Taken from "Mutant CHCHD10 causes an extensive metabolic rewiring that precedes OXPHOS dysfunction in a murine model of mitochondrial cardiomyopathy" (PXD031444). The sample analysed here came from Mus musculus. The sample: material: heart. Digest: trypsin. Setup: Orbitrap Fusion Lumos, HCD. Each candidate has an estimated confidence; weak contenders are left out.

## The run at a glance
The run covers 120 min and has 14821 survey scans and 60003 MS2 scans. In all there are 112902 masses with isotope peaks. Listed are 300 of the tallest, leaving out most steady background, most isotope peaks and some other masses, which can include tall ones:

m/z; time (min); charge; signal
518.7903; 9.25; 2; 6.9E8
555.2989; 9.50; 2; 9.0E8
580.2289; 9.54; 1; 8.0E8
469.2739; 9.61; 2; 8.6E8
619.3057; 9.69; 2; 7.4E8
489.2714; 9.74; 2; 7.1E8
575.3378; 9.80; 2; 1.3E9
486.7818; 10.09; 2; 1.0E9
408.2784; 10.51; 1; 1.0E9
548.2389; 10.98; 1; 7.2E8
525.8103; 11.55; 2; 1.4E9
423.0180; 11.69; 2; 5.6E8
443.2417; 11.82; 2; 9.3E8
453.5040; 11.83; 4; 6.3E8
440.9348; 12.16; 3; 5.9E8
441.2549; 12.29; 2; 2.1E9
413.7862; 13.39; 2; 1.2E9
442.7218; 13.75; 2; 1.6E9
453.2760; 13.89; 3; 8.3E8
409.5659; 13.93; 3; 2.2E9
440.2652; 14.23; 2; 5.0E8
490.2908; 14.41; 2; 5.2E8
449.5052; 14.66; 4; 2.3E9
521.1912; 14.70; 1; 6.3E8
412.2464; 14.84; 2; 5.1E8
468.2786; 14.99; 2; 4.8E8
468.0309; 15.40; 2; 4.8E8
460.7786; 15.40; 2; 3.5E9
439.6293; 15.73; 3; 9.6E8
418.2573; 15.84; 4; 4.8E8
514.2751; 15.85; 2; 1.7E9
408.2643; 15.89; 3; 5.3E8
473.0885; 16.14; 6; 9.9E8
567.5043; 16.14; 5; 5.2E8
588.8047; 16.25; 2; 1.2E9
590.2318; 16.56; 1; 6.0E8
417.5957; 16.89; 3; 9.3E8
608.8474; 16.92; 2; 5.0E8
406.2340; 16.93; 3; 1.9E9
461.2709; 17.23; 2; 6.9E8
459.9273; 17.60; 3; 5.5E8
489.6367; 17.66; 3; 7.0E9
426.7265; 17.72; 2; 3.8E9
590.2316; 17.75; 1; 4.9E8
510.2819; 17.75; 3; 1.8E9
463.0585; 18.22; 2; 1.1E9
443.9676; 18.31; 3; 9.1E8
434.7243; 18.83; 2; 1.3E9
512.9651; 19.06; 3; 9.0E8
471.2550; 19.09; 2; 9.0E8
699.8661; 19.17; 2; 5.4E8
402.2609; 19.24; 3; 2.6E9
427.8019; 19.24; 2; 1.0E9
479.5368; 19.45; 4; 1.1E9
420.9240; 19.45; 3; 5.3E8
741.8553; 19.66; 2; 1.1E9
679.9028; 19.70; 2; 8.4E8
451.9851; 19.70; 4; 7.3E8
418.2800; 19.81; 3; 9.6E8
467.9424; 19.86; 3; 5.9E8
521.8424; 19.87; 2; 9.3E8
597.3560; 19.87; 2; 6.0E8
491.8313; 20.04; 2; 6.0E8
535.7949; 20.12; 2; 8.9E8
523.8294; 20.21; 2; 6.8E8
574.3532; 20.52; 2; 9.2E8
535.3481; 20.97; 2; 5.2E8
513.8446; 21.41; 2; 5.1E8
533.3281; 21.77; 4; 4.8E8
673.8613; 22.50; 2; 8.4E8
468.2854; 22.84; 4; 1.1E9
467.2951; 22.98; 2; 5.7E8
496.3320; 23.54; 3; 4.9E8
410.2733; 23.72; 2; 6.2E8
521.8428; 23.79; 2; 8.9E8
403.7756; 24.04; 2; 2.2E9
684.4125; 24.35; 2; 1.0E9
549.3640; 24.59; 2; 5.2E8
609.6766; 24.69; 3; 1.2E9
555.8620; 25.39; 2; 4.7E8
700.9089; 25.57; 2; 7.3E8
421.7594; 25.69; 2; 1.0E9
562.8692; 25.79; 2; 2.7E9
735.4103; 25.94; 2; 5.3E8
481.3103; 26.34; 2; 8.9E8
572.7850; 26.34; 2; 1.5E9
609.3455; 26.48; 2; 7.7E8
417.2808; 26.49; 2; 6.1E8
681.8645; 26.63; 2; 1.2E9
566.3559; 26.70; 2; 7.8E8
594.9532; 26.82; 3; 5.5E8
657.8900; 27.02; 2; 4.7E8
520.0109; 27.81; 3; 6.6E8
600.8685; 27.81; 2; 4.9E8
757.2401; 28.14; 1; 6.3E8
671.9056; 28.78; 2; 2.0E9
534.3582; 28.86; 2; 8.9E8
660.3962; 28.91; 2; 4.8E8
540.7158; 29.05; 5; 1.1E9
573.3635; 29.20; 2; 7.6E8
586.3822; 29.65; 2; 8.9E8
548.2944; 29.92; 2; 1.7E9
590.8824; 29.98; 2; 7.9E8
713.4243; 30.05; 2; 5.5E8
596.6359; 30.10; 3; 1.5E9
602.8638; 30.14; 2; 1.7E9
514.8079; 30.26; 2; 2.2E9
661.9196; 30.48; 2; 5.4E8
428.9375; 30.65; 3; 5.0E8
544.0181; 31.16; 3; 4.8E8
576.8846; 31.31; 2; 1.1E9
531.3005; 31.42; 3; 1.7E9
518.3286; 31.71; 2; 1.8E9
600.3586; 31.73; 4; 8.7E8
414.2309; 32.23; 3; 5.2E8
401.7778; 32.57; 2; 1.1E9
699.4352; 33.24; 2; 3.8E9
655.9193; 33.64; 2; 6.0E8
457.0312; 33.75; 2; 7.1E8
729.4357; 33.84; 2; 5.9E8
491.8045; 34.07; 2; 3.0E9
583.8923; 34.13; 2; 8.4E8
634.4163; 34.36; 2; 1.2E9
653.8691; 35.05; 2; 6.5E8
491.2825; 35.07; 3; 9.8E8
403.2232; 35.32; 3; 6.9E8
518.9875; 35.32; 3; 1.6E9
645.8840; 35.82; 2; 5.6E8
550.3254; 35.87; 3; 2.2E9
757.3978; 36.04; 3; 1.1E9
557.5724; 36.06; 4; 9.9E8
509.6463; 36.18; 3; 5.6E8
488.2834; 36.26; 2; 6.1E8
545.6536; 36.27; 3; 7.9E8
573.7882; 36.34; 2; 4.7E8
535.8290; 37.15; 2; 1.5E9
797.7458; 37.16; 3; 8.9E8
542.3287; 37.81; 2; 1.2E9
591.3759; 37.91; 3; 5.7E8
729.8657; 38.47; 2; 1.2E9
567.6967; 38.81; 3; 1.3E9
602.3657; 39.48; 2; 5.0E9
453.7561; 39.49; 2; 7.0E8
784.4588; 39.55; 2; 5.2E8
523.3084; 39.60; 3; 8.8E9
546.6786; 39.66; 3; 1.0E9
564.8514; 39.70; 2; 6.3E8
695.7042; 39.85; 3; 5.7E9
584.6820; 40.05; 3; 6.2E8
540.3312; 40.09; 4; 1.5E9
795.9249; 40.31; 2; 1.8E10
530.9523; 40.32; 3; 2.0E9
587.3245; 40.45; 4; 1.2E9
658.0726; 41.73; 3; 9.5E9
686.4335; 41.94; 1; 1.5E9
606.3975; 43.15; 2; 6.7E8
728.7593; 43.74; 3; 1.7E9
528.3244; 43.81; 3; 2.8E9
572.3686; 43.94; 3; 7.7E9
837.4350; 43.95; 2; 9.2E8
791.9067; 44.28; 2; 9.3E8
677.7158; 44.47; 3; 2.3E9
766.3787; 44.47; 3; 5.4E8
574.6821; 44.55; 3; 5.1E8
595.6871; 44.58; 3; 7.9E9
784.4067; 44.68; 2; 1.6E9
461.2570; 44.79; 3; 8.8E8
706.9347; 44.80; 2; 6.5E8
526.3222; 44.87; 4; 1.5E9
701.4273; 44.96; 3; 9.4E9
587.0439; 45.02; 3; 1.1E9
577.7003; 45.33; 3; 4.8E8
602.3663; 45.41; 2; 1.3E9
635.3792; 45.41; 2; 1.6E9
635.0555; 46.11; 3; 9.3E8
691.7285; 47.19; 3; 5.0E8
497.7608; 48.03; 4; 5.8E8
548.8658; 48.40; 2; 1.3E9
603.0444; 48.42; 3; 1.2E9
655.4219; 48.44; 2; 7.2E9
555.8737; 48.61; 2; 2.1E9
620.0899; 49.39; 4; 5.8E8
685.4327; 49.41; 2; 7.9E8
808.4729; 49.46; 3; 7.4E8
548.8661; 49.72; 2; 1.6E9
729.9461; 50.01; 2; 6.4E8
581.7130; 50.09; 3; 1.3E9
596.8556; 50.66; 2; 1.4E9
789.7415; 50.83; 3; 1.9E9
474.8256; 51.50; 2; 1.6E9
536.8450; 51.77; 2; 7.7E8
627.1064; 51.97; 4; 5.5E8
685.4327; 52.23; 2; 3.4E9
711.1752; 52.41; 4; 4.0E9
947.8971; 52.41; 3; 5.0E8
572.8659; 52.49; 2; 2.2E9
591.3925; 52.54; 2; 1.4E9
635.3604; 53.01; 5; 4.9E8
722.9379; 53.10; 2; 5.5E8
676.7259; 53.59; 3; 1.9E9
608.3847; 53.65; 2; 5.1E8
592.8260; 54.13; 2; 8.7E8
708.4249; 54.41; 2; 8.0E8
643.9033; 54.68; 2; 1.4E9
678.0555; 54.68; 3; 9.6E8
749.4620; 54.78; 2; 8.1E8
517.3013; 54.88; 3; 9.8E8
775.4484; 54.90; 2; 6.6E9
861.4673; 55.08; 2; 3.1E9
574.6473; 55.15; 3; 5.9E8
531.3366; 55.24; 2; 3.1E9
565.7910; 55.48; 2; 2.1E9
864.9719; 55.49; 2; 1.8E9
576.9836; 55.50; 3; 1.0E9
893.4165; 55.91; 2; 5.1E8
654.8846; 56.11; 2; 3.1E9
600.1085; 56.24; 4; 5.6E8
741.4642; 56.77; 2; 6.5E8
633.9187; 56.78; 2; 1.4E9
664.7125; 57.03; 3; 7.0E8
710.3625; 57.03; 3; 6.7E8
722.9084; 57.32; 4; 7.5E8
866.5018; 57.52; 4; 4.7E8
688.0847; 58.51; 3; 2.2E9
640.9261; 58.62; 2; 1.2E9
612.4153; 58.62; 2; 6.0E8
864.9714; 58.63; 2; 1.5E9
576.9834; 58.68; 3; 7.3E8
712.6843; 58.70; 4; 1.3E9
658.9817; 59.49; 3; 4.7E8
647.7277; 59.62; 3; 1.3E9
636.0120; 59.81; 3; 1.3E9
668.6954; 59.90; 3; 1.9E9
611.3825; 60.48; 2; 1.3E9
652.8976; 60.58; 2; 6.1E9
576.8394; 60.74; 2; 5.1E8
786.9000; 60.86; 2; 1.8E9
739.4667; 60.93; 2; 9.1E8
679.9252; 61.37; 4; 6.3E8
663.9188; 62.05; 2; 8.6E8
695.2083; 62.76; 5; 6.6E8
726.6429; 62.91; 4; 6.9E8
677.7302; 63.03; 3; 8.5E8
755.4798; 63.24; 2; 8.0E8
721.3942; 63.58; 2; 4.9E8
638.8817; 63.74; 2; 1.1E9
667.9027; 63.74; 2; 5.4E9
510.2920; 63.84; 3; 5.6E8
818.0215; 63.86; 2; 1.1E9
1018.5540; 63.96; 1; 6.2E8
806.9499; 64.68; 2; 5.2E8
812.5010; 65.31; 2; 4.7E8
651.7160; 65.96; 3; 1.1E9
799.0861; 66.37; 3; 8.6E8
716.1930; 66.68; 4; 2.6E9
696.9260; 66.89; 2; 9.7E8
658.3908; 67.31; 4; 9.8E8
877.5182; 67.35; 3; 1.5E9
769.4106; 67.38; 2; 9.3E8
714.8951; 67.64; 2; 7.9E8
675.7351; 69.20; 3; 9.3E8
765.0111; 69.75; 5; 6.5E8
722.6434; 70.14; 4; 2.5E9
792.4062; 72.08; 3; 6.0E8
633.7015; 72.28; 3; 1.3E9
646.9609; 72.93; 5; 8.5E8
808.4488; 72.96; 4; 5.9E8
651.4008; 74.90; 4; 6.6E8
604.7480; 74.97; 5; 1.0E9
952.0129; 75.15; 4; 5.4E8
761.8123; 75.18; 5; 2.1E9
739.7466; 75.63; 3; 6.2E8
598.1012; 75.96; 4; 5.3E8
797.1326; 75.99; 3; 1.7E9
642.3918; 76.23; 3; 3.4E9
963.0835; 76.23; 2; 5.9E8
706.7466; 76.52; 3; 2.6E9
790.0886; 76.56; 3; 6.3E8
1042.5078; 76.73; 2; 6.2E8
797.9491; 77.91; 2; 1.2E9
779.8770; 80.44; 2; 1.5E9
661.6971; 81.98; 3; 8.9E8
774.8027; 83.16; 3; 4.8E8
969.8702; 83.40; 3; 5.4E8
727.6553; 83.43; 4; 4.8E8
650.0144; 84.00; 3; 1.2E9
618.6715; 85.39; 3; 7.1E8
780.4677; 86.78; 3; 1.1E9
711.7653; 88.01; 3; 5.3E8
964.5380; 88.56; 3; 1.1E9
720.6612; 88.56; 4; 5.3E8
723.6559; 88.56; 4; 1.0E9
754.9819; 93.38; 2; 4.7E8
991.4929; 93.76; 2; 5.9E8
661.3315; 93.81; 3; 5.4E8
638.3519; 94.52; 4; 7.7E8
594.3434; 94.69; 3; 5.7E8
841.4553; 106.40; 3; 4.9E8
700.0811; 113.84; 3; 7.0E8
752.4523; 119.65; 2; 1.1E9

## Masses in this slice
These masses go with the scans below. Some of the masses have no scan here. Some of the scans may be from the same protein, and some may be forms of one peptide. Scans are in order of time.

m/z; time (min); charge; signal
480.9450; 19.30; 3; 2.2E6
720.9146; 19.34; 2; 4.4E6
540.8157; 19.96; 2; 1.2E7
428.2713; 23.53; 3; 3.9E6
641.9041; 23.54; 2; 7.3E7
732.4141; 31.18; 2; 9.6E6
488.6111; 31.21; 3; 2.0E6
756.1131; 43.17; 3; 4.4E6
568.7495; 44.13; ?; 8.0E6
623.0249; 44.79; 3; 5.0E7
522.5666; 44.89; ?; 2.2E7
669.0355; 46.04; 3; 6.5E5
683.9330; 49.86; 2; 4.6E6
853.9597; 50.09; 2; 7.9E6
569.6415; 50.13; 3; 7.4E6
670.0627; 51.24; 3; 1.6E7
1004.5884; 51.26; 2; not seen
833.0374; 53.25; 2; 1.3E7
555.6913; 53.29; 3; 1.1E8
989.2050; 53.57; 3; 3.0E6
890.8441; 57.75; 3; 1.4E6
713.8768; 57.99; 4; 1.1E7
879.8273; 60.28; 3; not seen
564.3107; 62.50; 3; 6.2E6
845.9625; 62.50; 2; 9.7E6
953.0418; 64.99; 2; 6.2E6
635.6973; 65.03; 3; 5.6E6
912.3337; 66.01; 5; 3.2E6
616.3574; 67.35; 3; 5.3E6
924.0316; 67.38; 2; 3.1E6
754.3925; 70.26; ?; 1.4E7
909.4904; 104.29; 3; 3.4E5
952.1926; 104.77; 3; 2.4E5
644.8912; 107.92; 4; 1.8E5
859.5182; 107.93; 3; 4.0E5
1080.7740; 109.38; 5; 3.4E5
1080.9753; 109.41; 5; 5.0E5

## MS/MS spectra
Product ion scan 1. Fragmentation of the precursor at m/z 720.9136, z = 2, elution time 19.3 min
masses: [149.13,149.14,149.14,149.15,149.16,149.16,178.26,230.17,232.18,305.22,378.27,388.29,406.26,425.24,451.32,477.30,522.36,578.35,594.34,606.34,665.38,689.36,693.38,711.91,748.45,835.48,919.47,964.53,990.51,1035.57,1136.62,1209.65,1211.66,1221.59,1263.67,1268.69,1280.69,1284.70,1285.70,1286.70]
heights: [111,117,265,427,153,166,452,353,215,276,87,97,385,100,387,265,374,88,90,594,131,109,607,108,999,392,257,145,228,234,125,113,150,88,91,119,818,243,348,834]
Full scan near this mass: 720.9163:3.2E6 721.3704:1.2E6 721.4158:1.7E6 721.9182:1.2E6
Rank 1: (+304.21)-TAESPEAK(+304.21)
Posterior probability: 0.99
Close rivals: nothing close
From: Titin (Ttn, A2ASS6)
Peak identities: 748.45 (y4) | 693.38 (b4) | 606.34 (b3) | 835.48 (y5) | 451.32 (y1) | 406.26 (b1) | 522.36 (y2) | 305.22 (whole tag) | 477.30 (b2) | 919.47 (b6) | 1035.57 (y7) | 990.51 (b7) | 964.53 (y6) | 665.38 (a4) | 711.91 (prec-H2O(2+)) | 578.35 (a3) | 378.27 (a1)

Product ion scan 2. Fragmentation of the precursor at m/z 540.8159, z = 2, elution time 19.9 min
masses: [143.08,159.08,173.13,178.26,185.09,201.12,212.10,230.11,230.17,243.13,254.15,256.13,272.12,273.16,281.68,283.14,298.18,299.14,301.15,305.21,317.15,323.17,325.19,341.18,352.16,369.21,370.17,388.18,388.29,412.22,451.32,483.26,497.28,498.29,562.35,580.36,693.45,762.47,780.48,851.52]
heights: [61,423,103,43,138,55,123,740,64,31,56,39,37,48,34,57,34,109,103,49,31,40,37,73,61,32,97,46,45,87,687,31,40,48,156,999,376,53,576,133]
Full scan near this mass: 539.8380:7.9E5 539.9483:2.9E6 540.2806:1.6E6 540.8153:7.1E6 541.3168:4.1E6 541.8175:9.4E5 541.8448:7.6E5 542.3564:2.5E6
Rank 1: SAAASLEK(+304.21)
Posterior probability: 0.99
Close rivals: nothing close
From: Titin (Ttn, A2ASS6)
Peak identities: 580.36 (y2) | 230.11 (b3) | 451.32 (y1) | 780.48 (y4) | 159.08 (b2) | 693.45 (y3) | 562.35 (y2-H2O) | 851.52 (y5) | 212.10 (b3-H2O) | 173.13 (SL-CO internal) | 301.15 (b4) | 370.17 (b5-H2O) | 143.08 (AA internal) | 283.14 (b4-H2O) | 201.12 (SL internal) | 762.47 (y4-H2O) | 305.21 (whole tag) | 273.16 (a4) | 388.18 (b5) | 243.13 (LE internal) | 483.26 (b6-H2O)

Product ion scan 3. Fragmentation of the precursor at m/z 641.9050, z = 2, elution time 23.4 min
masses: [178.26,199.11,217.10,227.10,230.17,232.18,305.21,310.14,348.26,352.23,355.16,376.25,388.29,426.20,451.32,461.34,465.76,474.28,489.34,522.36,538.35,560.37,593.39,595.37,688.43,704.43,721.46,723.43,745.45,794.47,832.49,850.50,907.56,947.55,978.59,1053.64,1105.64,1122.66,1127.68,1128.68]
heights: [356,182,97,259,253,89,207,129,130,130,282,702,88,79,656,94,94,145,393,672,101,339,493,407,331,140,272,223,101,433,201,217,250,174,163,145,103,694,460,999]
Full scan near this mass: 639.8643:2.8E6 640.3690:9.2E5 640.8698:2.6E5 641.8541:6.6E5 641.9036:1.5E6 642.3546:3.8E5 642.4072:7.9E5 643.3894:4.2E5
Rank 1: (+304.21)-AIAQGSK(+304.21)
Posterior probability: 0.99
Close rivals: nothing close
From: Titin (Ttn, A2ASS6)
Peak identities: 376.25 (b1) | 451.32 (y1) | 794.47 (y5) | 595.37 (y3) | 489.34 (b2) | 560.37 (b3) | 688.43 (b4) | 907.56 (y6) | 723.43 (y4) | 305.21 (whole tag) | 832.49 (b6) | 348.26 (a1) | 745.45 (b5) | 538.35 (y2) | 461.34 (a2)

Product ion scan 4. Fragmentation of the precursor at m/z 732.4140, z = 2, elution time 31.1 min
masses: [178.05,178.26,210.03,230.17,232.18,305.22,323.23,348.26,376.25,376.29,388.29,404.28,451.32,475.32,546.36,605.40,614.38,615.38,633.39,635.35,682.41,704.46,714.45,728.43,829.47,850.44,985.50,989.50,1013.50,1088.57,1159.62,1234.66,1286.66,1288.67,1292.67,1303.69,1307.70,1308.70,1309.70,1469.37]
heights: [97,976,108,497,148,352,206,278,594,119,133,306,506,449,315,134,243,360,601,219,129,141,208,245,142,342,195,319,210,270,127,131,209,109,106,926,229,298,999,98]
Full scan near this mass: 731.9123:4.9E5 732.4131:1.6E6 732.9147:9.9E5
Rank 1: (+304.21)-AVC(+57.02)TNYK(+304.21)
Posterior probability: 0.99
Close rivals: nothing close
From: Titin (Ttn, A2ASS6)
Peak identities: 376.25 (b1) | 451.32 (y1) | 475.32 (b2) | 305.22 (whole tag) | 850.44 (b5) | 989.50 (y5) | 348.26 (a1) | 1088.57 (y6) | 728.43 (y3) | 614.38 (y2) | 635.35 (b3) | 1013.50 (b6) | 985.50 (a6) | 829.47 (y4)

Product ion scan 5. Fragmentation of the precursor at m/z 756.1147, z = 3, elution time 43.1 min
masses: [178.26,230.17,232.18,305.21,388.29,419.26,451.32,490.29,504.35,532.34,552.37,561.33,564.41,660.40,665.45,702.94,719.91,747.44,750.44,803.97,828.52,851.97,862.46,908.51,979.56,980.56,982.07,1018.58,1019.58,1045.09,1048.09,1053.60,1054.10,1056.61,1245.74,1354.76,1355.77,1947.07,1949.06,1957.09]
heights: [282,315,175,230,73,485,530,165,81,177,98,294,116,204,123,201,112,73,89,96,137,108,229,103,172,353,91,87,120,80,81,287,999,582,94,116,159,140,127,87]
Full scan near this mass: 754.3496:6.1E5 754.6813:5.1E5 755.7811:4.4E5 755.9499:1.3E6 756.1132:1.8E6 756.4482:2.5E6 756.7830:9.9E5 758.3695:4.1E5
Rank 1: (+304.21)-NAAVSDSGK(+304.21)YTIK(+304.21)
Posterior probability: 0.99
Close rivals: nothing close
From: Titin (Ttn, A2ASS6)
Peak identities: 451.32 (y1) | 419.26 (b1) | 561.33 (b3) | 305.21 (whole tag) | 862.46 (b6) | 660.40 (b4) | 702.94 (y7(2+)) | 490.29 (b2) | 828.52 (y4) | 665.45 (y3) | 564.41 (y2) | 719.91 (b9(2+)) | 851.97 (b11(2+)) | 908.51 (b12(2+)) | 803.97 (y9(2+)) | 750.44 (prec-NH3(3+)) | 747.44 (b5)

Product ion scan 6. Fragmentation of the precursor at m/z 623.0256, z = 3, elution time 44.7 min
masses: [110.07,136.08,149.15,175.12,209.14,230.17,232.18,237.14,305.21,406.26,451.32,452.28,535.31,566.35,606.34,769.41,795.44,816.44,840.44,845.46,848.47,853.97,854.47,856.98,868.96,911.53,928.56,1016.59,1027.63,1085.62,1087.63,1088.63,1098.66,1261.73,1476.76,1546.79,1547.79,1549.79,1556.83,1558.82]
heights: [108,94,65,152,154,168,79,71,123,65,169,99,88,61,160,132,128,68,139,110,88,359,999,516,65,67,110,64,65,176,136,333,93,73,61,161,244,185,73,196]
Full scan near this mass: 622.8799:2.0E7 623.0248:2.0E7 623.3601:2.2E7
Rank 1: (+304.21)-TEAYAVSSFK(+304.21)R
Posterior probability: 0.99
Close rivals: nothing close
From: Titin (Ttn, A2ASS6)
Peak identities: 606.34 (b3) | 175.12 (y1) | 840.44 (b5) | 769.41 (b4) | 305.21 (whole tag) | 928.56 (y5) | 136.08 (imm(Y)) | 1098.66 (y7) | 535.31 (b2) | 1261.73 (y8) | 911.53 (y5-NH3) | 1027.63 (y6) | 406.26 (b1)

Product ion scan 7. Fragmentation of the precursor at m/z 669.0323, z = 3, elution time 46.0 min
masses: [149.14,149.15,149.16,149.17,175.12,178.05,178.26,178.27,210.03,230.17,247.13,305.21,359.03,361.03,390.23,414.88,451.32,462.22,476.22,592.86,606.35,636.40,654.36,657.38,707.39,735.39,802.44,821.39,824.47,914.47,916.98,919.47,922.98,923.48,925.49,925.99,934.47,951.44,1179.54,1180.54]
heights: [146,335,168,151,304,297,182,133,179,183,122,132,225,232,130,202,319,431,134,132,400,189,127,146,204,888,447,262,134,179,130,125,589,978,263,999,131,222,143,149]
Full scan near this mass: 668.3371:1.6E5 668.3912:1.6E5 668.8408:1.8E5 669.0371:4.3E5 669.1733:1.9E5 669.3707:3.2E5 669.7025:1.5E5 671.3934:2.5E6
Rank 1: (+304.21)-EEEELLRPVTTTQR
Posterior probability: 0.90
Close rivals: nothing close
From: Titin (Ttn, A2ASS6)
Peak identities: 802.44 (y7) | 175.12 (y1) | 821.39 (b4) | 657.38 (y11(2+)) | 305.21 (whole tag) | 592.86 (y10(2+)) | 934.47 (b5)

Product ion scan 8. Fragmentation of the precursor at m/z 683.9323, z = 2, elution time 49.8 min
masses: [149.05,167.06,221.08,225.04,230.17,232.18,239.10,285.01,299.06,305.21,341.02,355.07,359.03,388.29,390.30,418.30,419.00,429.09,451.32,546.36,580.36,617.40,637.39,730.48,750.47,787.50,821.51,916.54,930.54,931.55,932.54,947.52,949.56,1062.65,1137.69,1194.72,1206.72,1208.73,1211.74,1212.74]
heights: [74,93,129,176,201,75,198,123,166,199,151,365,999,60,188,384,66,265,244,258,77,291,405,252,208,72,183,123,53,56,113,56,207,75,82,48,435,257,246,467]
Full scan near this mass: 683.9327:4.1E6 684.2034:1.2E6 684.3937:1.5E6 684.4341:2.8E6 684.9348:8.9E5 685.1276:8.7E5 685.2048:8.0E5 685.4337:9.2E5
Rank 1: (+304.21)-IQALGEK(+304.21)
Posterior probability: 0.99
Close rivals: nothing close
From: Fibronectin type III and SPRY domain-containing protein 2 (Fsd2, Q8BZ52)
Peak identities: 637.39 (y3) | 418.30 (b1) | 617.40 (b3) | 546.36 (b2) | 730.48 (b4) | 451.32 (y1) | 750.47 (y4) | 949.56 (y6) | 305.21 (whole tag) | 390.30 (a1) | 821.51 (y5) | 916.54 (b6) | 932.54 (y6-NH3) | 580.36 (y2) | 787.50 (b5) | 931.55 (y6-H2O)

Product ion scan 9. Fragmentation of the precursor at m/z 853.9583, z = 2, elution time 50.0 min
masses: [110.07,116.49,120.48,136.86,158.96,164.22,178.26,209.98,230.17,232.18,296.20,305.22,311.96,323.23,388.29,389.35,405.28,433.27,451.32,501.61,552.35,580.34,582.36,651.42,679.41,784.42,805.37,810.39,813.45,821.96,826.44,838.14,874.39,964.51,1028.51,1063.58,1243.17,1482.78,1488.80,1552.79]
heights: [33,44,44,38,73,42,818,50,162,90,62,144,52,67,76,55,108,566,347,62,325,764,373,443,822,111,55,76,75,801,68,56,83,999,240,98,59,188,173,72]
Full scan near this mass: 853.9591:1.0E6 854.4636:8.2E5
Rank 1: (+304.21)-QFVPM(+15.99)SDMK(+304.21)
Posterior probability: 0.99
Close rivals: nothing close
From: Titin (Ttn, A2ASS6)
Peak identities: 964.51 (y6-CH4SO) | 679.41 (b3) | 821.96 (prec-CH4SO(2+)) | 580.34 (b2) | 433.27 (b1) | 651.42 (a3) | 582.36 (y2) | 451.32 (y1) | 552.35 (a2) | 1028.51 (y6) | 305.22 (whole tag) | 784.42 (y4) | 405.28 (a1) | 1063.58 (y7-CH4SO)

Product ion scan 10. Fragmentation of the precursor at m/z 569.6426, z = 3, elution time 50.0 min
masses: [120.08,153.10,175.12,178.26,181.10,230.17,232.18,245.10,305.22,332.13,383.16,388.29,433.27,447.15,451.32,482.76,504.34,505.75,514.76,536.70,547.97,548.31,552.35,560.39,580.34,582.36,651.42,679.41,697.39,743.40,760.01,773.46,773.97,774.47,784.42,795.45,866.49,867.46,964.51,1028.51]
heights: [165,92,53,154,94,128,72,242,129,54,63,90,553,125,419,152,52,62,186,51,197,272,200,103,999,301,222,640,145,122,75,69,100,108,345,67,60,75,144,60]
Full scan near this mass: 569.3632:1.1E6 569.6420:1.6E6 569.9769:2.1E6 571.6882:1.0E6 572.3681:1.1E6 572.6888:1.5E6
Same neutral mass as scan 9, at another charge and at about the same time. The peaks in common include that scan's b1, b2, b3, y1, y2, y4 and y6.
Rank 1: (+304.21)-QFVPM(+15.99)SDMK(+304.21)
Posterior probability: 0.99
Close rivals: nothing close
From: Titin (Ttn, A2ASS6)
Peak identities: 580.34 (b2) | 679.41 (b3) | 433.27 (b1) | 451.32 (y1) | 784.42 (y4) | 582.36 (y2) | 548.31 (prec-CH4SO(3+)) | 245.10 (PM(+15.99) internal) | 651.42 (a3) | 552.35 (a2) | 514.76 (y6(2+)) | 120.08 (imm(F)) | 482.76 (y6-CH4SO(2+)) | 697.39 (y3) | 964.51 (y6-CH4SO) | 305.22 (whole tag) | 447.15 (PM(+15.99)SD internal) | 867.46 (y5-CH4SO) | 505.75 (y6-H2O(2+)) | 1028.51 (y6) | 332.13 (PM(+15.99)S internal)

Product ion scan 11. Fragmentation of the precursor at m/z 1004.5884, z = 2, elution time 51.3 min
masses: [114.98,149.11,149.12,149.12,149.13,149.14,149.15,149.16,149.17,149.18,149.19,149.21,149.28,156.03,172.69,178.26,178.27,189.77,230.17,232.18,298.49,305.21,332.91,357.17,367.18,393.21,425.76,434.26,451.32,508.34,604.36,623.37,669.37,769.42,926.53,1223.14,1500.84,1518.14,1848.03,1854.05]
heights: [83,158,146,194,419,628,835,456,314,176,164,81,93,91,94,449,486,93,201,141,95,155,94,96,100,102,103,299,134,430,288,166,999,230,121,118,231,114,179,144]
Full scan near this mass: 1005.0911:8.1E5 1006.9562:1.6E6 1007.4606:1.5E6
Rank 1: (+304.21)-EVAWYK(+304.21)DGK(+304.21)
Posterior probability: 0.98
Close rivals: nothing close
From: Titin (Ttn, A2ASS6)
Peak identities: 508.34 (y2) | 434.26 (b1) | 604.36 (b3) | 1500.84 (b7) | 623.37 (y3) | 305.21 (whole tag) | 451.32 (y1)

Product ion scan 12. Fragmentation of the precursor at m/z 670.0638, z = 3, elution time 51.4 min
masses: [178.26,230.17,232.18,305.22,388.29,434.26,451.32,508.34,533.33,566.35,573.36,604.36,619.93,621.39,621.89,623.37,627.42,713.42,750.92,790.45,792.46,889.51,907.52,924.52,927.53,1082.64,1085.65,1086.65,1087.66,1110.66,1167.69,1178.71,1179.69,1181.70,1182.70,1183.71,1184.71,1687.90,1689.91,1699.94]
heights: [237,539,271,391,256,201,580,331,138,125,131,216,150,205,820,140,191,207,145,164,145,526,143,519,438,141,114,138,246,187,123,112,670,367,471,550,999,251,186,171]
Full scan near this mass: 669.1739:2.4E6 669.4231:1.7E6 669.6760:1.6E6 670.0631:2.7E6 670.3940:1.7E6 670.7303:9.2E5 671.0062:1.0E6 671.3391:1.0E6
Same neutral mass as scan 11, at another charge and at about the same time. Shared peaks include scan 11's b1, b3, y1, y2 and y3.
Rank 1: (+304.21)-EVAWYK(+304.21)DGK(+304.21)
Posterior probability: 0.99
Close rivals: nothing close
From: Titin (Ttn, A2ASS6)
Peak identities: 451.32 (y1) | 305.22 (whole tag) | 508.34 (y2) | 604.36 (b3) | 434.26 (b1) | 790.45 (b4) | 750.92 (b7(2+)) | 623.37 (y3) | 533.33 (b2)

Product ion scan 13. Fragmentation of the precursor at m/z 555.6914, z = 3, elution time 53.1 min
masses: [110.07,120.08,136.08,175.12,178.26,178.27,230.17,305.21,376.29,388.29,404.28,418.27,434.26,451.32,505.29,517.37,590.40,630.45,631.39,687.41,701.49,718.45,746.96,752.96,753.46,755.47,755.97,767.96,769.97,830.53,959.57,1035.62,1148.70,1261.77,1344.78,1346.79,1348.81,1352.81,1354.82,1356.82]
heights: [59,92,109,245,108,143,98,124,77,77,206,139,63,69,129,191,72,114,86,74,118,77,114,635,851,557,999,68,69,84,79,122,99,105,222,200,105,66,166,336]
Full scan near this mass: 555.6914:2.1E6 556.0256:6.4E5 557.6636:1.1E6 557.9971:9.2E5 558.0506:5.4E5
Rank 1: (+304.21)-VLIAEEVK(+304.21)R
Posterior probability: 0.99
Close rivals: nothing close
From: Titin (Ttn, A2ASS6)
Peak identities: 175.12 (y1) | 404.28 (b1) | 517.37 (b2) | 418.27 (y4(2+)) | 305.21 (whole tag) | 1035.62 (y6) | 701.49 (b4) | 630.45 (b3) | 1261.77 (y8) | 1148.70 (y7) | 631.39 (y8(2+)) | 830.53 (b5) | 959.57 (b6) | 376.29 (a1) | 590.40 (y2-NH3)

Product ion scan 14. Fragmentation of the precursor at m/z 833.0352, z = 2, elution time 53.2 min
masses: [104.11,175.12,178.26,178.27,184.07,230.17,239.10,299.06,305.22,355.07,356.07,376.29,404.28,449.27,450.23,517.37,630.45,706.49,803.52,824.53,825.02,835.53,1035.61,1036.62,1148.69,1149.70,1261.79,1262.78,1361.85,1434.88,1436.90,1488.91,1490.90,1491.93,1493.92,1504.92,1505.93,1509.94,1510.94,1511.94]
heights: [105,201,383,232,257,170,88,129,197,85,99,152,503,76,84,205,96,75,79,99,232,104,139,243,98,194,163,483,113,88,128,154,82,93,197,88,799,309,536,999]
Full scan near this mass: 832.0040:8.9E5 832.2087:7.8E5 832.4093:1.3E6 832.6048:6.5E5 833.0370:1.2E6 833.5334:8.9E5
The same neutral mass as scan 13, in a different charge state and at about the same time. The peaks in common include scan 13's b1, b2, b3, y1, y6, y7 and y8.
Rank 1: (+304.21)-VLIAEEVK(+304.21)R
Posterior probability: 0.99
Close rivals: nothing close
From: Titin (Ttn, A2ASS6)
Peak identities: 404.28 (b1) | 517.37 (b2) | 175.12 (y1) | 305.22 (whole tag) | 1261.79 (y8) | 376.29 (a1) | 1035.61 (y6) | 835.53 (y4) | 824.53 (prec-NH3(2+)) | 1148.69 (y7) | 630.45 (b3) | 706.49 (y3)

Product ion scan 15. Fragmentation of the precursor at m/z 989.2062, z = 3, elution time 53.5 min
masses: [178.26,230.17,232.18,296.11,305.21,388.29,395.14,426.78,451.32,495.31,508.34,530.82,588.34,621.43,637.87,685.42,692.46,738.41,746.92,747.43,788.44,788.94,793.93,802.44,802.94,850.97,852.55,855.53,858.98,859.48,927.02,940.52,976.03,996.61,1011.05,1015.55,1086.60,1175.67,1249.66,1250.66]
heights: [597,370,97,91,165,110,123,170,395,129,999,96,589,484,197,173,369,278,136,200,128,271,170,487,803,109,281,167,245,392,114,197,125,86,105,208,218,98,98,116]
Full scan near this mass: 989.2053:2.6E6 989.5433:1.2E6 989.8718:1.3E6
Rank 1: (+304.21)-K(+304.21)DHADVSNQLYAC(+57.02)YAIGK(+304.21)
Posterior probability: 0.99
Close rivals: nothing close
From: V-type proton ATPase subunit B, brain isoform (Atp6v1b2, P62814)
Peak identities: 508.34 (y2) | 802.94 (b9(2+) M+1) | 588.34 (b5(2+)) | 802.44 (b9(2+)) | 621.43 (y3) | 451.32 (y1) | 859.48 (b10(2+) M+1) | 692.46 (y4) | 852.55 (b2) | 738.41 (b8(2+)) | 858.98 (b10(2+)) | 1086.60 (y7) | 1015.55 (y6) | 940.52 (b11(2+)) | 637.87 (b6(2+)) | 793.93 (b9-NH3(2+)) | 426.78 (b2(2+)) | 855.53 (y5) | 305.21 (whole tag) | 495.31 (b3(2+)) | 976.03 (b12(2+)) | 395.14 (YAC(+57.02) internal) | 1250.66 (y8 M+1) | 1249.66 (y8) | 1175.67 (b5) | 530.82 (b4(2+))

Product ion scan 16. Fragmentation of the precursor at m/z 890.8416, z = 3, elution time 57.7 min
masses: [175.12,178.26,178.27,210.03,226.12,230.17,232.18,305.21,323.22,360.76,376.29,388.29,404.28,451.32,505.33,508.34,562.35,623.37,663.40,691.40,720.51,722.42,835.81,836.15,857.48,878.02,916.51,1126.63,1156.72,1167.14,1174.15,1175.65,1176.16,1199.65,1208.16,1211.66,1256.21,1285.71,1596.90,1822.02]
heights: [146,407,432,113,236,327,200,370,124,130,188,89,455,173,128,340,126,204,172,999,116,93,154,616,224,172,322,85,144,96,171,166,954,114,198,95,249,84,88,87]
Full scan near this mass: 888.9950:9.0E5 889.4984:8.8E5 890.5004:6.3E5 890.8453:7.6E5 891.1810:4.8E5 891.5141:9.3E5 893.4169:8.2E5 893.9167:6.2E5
Rank 1: (+304.21)-VTGEPQPTITWTK(+304.21)DGK(+304.21)
Posterior probability: 0.90
Close rivals: nothing close
From: Titin (Ttn, A2ASS6)
Peak identities: 691.40 (b4) | 404.28 (b1) | 305.21 (whole tag) | 508.34 (y2) | 916.51 (b6) | 623.37 (y3) | 376.29 (a1) | 451.32 (y1) | 878.02 (y10(2+)) | 663.40 (a4) | 1156.72 (y5) | 505.33 (b2) | 562.35 (b3) | 722.42 (y7(2+))

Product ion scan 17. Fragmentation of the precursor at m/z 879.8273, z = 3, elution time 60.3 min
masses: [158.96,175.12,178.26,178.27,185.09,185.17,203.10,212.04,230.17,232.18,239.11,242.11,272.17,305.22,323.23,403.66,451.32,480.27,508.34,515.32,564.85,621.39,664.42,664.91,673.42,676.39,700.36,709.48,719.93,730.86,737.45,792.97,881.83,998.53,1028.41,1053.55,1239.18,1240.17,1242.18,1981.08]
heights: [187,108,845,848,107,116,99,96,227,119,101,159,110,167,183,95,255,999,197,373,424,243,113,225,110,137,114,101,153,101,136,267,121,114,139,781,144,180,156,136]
Rank 1: (+304.21)-K(+304.21)YEVLSQQPFTLDHAPR
Posterior probability: 0.99
Close rivals: nothing close
From: Titin (Ttn, A2ASS6)
Peak identities: 480.27 (y4) | 1053.55 (y9) | 564.85 (b4(2+)) | 515.32 (b3(2+)) | 792.97 (b8(2+)) | 621.39 (b5(2+)) | 664.91 (b6(2+)) | 305.22 (whole tag) | 719.93 (b7-H2O(2+)) | 272.17 (y2) | 175.12 (y1)

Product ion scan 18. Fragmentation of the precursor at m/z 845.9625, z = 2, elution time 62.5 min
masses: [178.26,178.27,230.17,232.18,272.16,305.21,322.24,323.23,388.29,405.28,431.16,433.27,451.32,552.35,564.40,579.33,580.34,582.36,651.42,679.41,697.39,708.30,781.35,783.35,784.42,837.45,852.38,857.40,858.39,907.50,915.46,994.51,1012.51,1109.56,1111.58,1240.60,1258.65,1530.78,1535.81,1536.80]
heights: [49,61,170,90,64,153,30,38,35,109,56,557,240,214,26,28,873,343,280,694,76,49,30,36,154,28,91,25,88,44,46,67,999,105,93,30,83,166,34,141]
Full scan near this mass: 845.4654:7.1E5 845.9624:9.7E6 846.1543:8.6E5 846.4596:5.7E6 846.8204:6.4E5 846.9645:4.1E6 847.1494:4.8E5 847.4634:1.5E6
Compared with scan 9, the neutral mass is about 15.99 Da lighter. Shared peaks include scan 9's b1, b2, b3, y1, y2 and y4. Moved by the same mass: scan 9's y6 to 1012.51.
Rank 1: (+304.21)-QFVPMSDMK(+304.21)
Posterior probability: 0.99
Close rivals: nothing close
From: Titin (Ttn, A2ASS6)
Peak identities: 1012.51 (y6) | 580.34 (b2) | 679.41 (b3) | 433.27 (b1) | 582.36 (y2) | 651.42 (a3) | 451.32 (y1) | 552.35 (a2) | 784.42 (y4) | 305.21 (whole tag) | 405.28 (a1) | 1109.56 (b7) | 1111.58 (y7) | 1258.65 (y8) | 697.39 (y3) | 994.51 (y6-H2O) | 431.16 (PMSD internal) | 915.46 (y5) | 907.50 (b5) | 1240.60 (b8) | 837.45 (prec-NH3(2+))

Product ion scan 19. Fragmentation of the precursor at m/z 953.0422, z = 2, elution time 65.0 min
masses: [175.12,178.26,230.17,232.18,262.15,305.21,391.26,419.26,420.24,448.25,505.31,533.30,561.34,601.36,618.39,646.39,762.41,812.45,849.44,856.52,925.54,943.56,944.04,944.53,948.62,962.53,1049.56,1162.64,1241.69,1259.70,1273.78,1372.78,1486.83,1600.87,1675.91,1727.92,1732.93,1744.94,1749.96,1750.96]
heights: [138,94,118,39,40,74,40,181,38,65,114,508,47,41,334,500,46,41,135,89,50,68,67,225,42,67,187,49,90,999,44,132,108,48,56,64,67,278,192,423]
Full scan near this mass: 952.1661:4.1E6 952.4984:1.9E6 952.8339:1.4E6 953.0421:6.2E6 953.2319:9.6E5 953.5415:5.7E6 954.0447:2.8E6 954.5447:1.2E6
Rank 1: (+304.21)-NNLPISISSNISVSR
Posterior probability: 0.99
Close rivals: nothing close
From: Titin (Ttn, A2ASS6)
Peak identities: 1259.70 (y12) | 533.30 (b2) | 646.39 (b3) | 618.39 (a3) | 944.53 (prec-NH3(2+)) | 1049.56 (y10) | 419.26 (b1) | 175.12 (y1) | 849.44 (y8) | 1372.78 (y13) | 505.31 (a2) | 1486.83 (y14) | 1241.69 (y12-H2O) | 856.52 (b5) | 305.21 (whole tag) | 943.56 (b6) | 944.04 (prec-H2O(2+)) | 962.53 (y9) | 448.25 (y4) | 925.54 (b6-H2O) | 1162.64 (y11) | 561.34 (y5) | 762.41 (y7) | 262.15 (y2) | 391.26 (a1)

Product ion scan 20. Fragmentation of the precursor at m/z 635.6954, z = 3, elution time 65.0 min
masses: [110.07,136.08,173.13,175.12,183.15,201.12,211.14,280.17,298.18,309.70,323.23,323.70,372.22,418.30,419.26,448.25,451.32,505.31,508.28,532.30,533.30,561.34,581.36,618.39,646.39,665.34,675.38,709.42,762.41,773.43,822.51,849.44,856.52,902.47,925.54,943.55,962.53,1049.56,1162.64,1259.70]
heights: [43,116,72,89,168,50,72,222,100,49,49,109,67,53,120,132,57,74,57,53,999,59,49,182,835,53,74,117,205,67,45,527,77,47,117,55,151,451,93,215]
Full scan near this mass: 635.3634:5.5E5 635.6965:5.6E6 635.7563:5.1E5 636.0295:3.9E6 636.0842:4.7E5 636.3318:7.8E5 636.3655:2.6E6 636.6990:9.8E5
Same neutral mass as scan 19, at another charge and at about the same time. Shared peaks include scan 19's y4, y5, y7, y8, y9, y10, y11 and y12.
Rank 1: (+304.21)-NNLPISISSNISVSR
Posterior probability: 0.99
Close rivals: nothing close
From: Titin (Ttn, A2ASS6)
Peak identities: 533.30 (b2) | 646.39 (b3) | 849.44 (y8) | 1049.56 (y10) | 280.17 (PIS-H2O internal) | 1259.70 (y12) | 762.41 (y7) | 618.39 (a3) | 183.15 (LP-CO internal) | 962.53 (y9) | 448.25 (y4) | 419.26 (b1) | 925.54 (b6-H2O) | 298.18 (PIS internal) | 1162.64 (y11) | 175.12 (y1) | 856.52 (b5) | 675.38 (y6) | 505.31 (a2) | 211.14 (LP internal) | 173.13 (IS-CO internal) | 561.34 (y5) | 943.55 (b6) | 201.12 (IS internal)

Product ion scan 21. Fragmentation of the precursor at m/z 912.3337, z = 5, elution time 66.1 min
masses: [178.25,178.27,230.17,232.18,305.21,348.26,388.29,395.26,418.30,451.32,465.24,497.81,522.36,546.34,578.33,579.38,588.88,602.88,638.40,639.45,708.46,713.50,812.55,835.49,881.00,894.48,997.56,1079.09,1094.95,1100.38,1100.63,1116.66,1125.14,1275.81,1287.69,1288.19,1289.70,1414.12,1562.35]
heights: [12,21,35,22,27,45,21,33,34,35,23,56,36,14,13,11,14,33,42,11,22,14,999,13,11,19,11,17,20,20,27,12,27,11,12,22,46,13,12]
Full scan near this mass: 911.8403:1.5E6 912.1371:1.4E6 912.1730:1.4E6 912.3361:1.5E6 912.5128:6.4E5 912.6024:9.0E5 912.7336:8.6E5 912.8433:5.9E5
Rank 1: (+304.21)-K(+304.21)QEPIAPESISSK(+304.21)PVIVTGLRDTTVSSDSVAK(+304.21) via the M+1 peak
Posterior probability: 0.90
Close rivals: nothing close
From: Titin (Ttn, A2ASS6)
Peak identities: 497.81 (b3(2+)) | 638.40 (b6(2+)) | 522.36 (y2) | 451.32 (y1) | 602.88 (b5(2+)) | 305.21 (whole tag) | 1125.14 (y19(2+)) | 708.46 (y4) | 546.34 (b4(2+)) | 1275.81 (b6) | 997.56 (y7)

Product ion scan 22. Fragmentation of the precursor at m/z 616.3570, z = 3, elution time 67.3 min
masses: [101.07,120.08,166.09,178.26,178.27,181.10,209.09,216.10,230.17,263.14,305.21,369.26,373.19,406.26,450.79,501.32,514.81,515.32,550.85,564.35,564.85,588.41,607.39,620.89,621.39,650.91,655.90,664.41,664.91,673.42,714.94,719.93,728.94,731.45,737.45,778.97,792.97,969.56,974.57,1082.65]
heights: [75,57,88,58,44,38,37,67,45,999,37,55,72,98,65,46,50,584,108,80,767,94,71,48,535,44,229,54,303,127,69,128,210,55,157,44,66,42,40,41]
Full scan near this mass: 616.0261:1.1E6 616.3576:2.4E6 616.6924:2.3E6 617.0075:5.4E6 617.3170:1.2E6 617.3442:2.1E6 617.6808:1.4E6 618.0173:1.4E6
Relative to scan 17, this peptide measures about 790.41 Da lighter. Shared peaks include scan 17's b3(2+), b4(2+), b5(2+), b6(2+) and b8(2+). Moved by the same mass: scan 17's y9 to 263.14 (y2 here).
Rank 1: (+304.21)-K(+304.21)YEVLSQQPF
Posterior probability: 0.99
Close rivals: nothing close
From: Titin (Ttn, A2ASS6)
Peak identities: 263.14 (y2) | 564.85 (b4(2+)) | 515.32 (b3(2+)) | 621.39 (b5(2+)) | 664.91 (b6(2+)) | 655.90 (b6-H2O(2+)) | 728.94 (b7(2+)) | 719.93 (b7-H2O(2+)) | 166.09 (y1) | 101.07 (imm(Q)) | 373.19 (y3-H2O) | 216.10 (SQ internal) | 792.97 (b8(2+)) | 450.79 (b2(2+)) | 120.08 (imm(F)) | 369.26 (b1(2+)) | 305.21 (whole tag)

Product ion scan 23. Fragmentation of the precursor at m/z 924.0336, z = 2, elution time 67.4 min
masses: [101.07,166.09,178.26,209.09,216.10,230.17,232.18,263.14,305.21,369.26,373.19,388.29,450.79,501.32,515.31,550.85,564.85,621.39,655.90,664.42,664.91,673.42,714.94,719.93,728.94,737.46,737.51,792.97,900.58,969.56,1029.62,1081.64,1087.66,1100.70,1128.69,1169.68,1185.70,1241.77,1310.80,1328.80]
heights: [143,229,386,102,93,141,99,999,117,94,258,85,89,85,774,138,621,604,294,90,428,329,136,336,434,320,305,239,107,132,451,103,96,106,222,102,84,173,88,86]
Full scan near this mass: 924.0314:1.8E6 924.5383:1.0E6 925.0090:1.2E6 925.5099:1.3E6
The same neutral mass as scan 22, in a different charge state and at about the same time. Shared peaks include scan 22's b5(2+), b6(2+), b7(2+), b8(2+), y1 and y2.
Rank 1: (+304.21)-K(+304.21)YEVLSQQPF
Posterior probability: 0.99
Close rivals: nothing close
From: Titin (Ttn, A2ASS6)
Peak identities: 263.14 (y2) | 621.39 (b5(2+)) | 1029.62 (b3) | 728.94 (b7(2+)) | 664.91 (b6(2+)) | 719.93 (b7-H2O(2+)) | 737.51 (b1) | 655.90 (b6-H2O(2+)) | 373.19 (y3-H2O) | 792.97 (b8(2+)) | 166.09 (y1) | 1128.69 (b4) | 1241.77 (b5) | 101.07 (imm(Q)) | 305.21 (whole tag) | 900.58 (b2) | 1100.70 (a4) | 216.10 (SQ internal) | 1310.80 (b6-H2O) | 1328.80 (b6)

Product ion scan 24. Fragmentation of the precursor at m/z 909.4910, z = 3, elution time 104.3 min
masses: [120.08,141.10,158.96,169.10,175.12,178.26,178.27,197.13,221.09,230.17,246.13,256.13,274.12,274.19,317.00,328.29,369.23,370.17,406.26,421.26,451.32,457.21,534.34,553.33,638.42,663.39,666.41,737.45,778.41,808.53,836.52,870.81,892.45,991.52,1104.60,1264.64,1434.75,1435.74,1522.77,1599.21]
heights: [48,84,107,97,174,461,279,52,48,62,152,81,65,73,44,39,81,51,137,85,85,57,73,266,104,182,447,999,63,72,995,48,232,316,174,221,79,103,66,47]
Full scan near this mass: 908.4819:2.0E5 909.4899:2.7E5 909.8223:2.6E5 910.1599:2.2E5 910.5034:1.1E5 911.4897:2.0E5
Rank 1: (+304.21)-TFIAVPASNSGLC(+57.02)IVNDELFVR
Posterior probability: 0.99
Close rivals: nothing close
From: Nuclear RNA export factor 1 (Nxf1, Q99JX7)
Peak identities: 737.45 (b4) | 836.52 (b5) | 666.41 (b3) | 991.52 (y8) | 553.33 (b2) | 892.45 (y7) | 1264.64 (y10) | 663.39 (y5) | 175.12 (y1) | 1104.60 (y9) | 246.13 (LC(+57.02)-CO internal) | 406.26 (b1) | 638.42 (a3) | 1435.74 (y12 M+1) | 169.10 (PA internal) | 421.26 (y3) | 141.10 (PA-CO internal) | 256.13 (PAS internal) | 1434.75 (y12) | 274.19 (y2) | 534.34 (y4) | 808.53 (a5) | 274.12 (LC(+57.02) internal) | 778.41 (y6) | 457.21 (PASNS internal) | 197.13 (VP internal) | 370.17 (PASN internal) | 120.08 (imm(F))

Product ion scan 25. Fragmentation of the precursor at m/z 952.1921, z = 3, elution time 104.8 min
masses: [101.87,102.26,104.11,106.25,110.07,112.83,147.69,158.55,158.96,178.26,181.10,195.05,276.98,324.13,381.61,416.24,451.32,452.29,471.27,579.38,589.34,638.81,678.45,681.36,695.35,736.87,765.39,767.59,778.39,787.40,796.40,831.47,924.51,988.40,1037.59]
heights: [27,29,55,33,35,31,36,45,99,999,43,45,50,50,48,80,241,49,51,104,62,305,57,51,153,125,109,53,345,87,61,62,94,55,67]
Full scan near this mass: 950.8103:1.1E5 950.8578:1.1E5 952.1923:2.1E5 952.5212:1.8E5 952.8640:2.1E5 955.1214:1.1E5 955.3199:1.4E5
Rank 1: (+304.21)-FHIENTDDLTTLIIMDVQK(+304.21)
Posterior probability: 0.99
Close rivals: nothing close
From: Titin (Ttn, A2ASS6)
Peak identities: 638.81 (b8(2+)) | 451.32 (y1) | 695.35 (b9(2+)) | 736.87 (b10-H2O(2+)) | 579.38 (y2) | 924.51 (y5) | 787.40 (b11-H2O(2+)) | 416.24 (b4(2+)) | 1037.59 (y6) | 589.34 (b2) | 831.47 (b4) | 796.40 (b11(2+)) | 678.45 (y3) | 452.29 (b1) | 110.07 (imm(H))

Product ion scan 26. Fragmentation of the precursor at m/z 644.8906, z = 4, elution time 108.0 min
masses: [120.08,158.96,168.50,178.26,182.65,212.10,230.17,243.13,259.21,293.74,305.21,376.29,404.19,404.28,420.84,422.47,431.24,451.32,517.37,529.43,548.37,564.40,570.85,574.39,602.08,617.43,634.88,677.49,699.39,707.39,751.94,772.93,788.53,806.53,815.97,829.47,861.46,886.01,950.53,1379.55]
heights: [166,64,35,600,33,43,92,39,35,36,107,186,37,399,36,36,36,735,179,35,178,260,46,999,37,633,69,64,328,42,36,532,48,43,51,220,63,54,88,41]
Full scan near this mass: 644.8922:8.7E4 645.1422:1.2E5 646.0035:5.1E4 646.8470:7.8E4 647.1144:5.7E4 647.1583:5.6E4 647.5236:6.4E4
Rank 1: (+304.21)-LSSN(+0.98)K(+304.21)EEFILEILK(+304.21)
Posterior probability: 0.95
Close rivals: nothing close
From: Titin (Ttn, A2ASS6)
Peak identities: 451.32 (y1) | 772.93 (b8(2+)) | 699.39 (b7(2+)) | 564.40 (y2) | 829.47 (b9(2+)) | 120.08 (imm(F)) | 305.21 (whole tag) | 950.53 (b11(2+)) | 634.88 (b6(2+)) | 677.49 (y3) | 886.01 (b10(2+)) | 788.53 (y4-H2O) | 806.53 (y4) | 707.39 (b4)

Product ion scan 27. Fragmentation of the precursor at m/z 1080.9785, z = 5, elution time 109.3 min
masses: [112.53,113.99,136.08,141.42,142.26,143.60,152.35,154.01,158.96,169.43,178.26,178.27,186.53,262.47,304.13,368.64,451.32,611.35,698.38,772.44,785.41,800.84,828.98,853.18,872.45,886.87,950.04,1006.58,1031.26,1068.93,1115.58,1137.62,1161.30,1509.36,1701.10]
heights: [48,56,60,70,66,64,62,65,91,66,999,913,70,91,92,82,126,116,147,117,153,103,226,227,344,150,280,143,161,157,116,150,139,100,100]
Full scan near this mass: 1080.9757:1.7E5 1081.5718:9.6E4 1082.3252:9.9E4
Rank 1: (+304.21)-LSSNK(+304.21)EEFILEILK(+304.21)TETSDGGLYAC(+57.02)TVTNSAGSVSSSC(+57.02)K(+304.21) via the M+1 peak
Posterior probability: 0.85
Close rivals: another sequence or form (0.15)
From: Titin (Ttn, A2ASS6)
Peak identities: 872.45 (y5) | 950.04 (b11(2+)) | 853.18 (b14(3+)) | 828.98 (b9(2+)) | 1068.93 (b21(3+)) | 785.41 (y4) | 886.87 (b15(3+)) | 698.38 (y3) | 1006.58 (b12(2+)) | 451.32 (y1) | 772.44 (b8(2+)) | 611.35 (y2) | 136.08 (imm(Y))

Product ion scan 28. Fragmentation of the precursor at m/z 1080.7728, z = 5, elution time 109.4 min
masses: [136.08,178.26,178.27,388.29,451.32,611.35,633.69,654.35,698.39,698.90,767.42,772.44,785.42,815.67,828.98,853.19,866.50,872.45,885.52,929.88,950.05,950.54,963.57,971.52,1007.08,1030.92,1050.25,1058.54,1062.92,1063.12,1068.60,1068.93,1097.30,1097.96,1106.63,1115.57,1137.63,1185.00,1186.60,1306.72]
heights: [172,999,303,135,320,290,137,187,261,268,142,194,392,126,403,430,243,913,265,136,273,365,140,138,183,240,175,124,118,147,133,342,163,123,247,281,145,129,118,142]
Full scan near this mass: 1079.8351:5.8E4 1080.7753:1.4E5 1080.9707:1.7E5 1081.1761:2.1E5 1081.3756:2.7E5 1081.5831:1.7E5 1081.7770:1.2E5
Rank 1: (+304.21)-LSSNK(+304.21)EEFILEILK(+304.21)TETSDGGLYAC(+57.02)TVTNSAGSVSSSC(+57.02)K(+304.21)
Posterior probability: 0.99
Close rivals: nothing close
From: Titin (Ttn, A2ASS6)
Peak identities: 872.45 (y5) | 853.19 (b14(3+)) | 828.98 (b9(2+)) | 785.42 (y4) | 950.54 (b11(2+) M+1) | 1068.93 (b21(3+)) | 451.32 (y1) | 611.35 (y2) | 1115.57 (y8) | 950.05 (b11(2+)) | 698.90 (b7(2+)) | 885.52 (b10(2+)) | 698.39 (y3) | 1106.63 (b22(3+)) | 1030.92 (b19(3+)) | 772.44 (b8(2+)) | 136.08 (imm(Y)) | 1063.12 (b13(2+)) | 963.57 (b17(3+)) | 971.52 (y6) | 929.88 (b16(3+)) | 1058.54 (y7) | 1186.60 (y9)

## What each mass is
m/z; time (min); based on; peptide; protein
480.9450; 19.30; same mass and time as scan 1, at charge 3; (+304.21)-TAESPEAK(+304.21); Ttn
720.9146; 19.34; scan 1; (+304.21)-TAESPEAK(+304.21); Ttn
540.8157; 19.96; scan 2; SAAASLEK(+304.21); Ttn
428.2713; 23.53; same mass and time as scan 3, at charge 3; (+304.21)-AIAQGSK(+304.21); Ttn
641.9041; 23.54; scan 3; (+304.21)-AIAQGSK(+304.21); Ttn
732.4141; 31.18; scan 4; (+304.21)-AVC(+57.02)TNYK(+304.21); Ttn
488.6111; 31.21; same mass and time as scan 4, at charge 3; (+304.21)-AVC(+57.02)TNYK(+304.21); Ttn
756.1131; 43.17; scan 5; (+304.21)-NAAVSDSGK(+304.21)YTIK(+304.21); Ttn
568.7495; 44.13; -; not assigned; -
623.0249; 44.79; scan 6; (+304.21)-TEAYAVSSFK(+304.21)R; Ttn
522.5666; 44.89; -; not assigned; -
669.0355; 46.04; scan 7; (+304.21)-EEEELLRPVTTTQR; Ttn
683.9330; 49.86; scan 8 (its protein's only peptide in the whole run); (+304.21)-IQALGEK(+304.21); Fsd2 (rests on one peptide)
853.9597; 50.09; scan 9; (+304.21)-QFVPM(+15.99)SDMK(+304.21); Ttn
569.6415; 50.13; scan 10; (+304.21)-QFVPM(+15.99)SDMK(+304.21); Ttn
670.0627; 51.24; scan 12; (+304.21)-EVAWYK(+304.21)DGK(+304.21); Ttn
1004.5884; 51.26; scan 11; (+304.21)-EVAWYK(+304.21)DGK(+304.21); Ttn
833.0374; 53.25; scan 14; (+304.21)-VLIAEEVK(+304.21)R; Ttn
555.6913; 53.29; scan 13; (+304.21)-VLIAEEVK(+304.21)R; Ttn
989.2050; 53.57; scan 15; (+304.21)-K(+304.21)DHADVSNQLYAC(+57.02)YAIGK(+304.21); Atp6v1b2
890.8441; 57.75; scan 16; (+304.21)-VTGEPQPTITWTK(+304.21)DGK(+304.21); Ttn
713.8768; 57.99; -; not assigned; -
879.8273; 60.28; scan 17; (+304.21)-K(+304.21)YEVLSQQPFTLDHAPR; Ttn
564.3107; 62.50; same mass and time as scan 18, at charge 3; (+304.21)-QFVPMSDMK(+304.21); Ttn
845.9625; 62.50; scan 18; (+304.21)-QFVPMSDMK(+304.21); Ttn
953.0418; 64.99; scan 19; (+304.21)-NNLPISISSNISVSR; Ttn
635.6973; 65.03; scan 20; (+304.21)-NNLPISISSNISVSR; Ttn
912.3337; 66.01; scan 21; (+304.21)-K(+304.21)QEPIAPESISSK(+304.21)PVIVTGLRDTTVSSDSVAK(+304.21) via the M+1 peak; Ttn
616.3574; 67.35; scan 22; (+304.21)-K(+304.21)YEVLSQQPF; Ttn
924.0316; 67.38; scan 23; (+304.21)-K(+304.21)YEVLSQQPF; Ttn
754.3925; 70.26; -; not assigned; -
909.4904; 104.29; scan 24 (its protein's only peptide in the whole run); (+304.21)-TFIAVPASNSGLC(+57.02)IVNDELFVR; Nxf1 (rests on one peptide)
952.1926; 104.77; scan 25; (+304.21)-FHIENTDDLTTLIIMDVQK(+304.21); Ttn
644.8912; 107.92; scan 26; (+304.21)-LSSN(+0.98)K(+304.21)EEFILEILK(+304.21); Ttn
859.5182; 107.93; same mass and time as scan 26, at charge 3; (+304.21)-LSSN(+0.98)K(+304.21)EEFILEILK(+304.21); Ttn
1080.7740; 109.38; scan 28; (+304.21)-LSSNK(+304.21)EEFILEILK(+304.21)TETSDGGLYAC(+57.02)TVTNSAGSVSSSC(+57.02)K(+304.21); Ttn
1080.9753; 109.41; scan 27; (+304.21)-LSSNK(+304.21)EEFILEILK(+304.21)TETSDGGLYAC(+57.02)TVTNSAGSVSSSC(+57.02)K(+304.21) via the M+1 peak; Ttn

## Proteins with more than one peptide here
- Scans 1, 2, 3, 4, 5, 6, 7, 9, 10, 11, 12, 13, 14, 16, 17, 18, 19, 20, 21, 22, 23, 25, 26, 27 and 28: 18 peptides of Titin (Ttn, A2ASS6). These scans cover residues 33781-33789, 33990-34003, 34148-34164, 34235-34241, 34280-34290, 34537-34545, 34620-34659, 34664-34686, 34689-34727, 34791-34807, 34959-34973, 34984-34996 and 35167-35185 of its 35213 residues.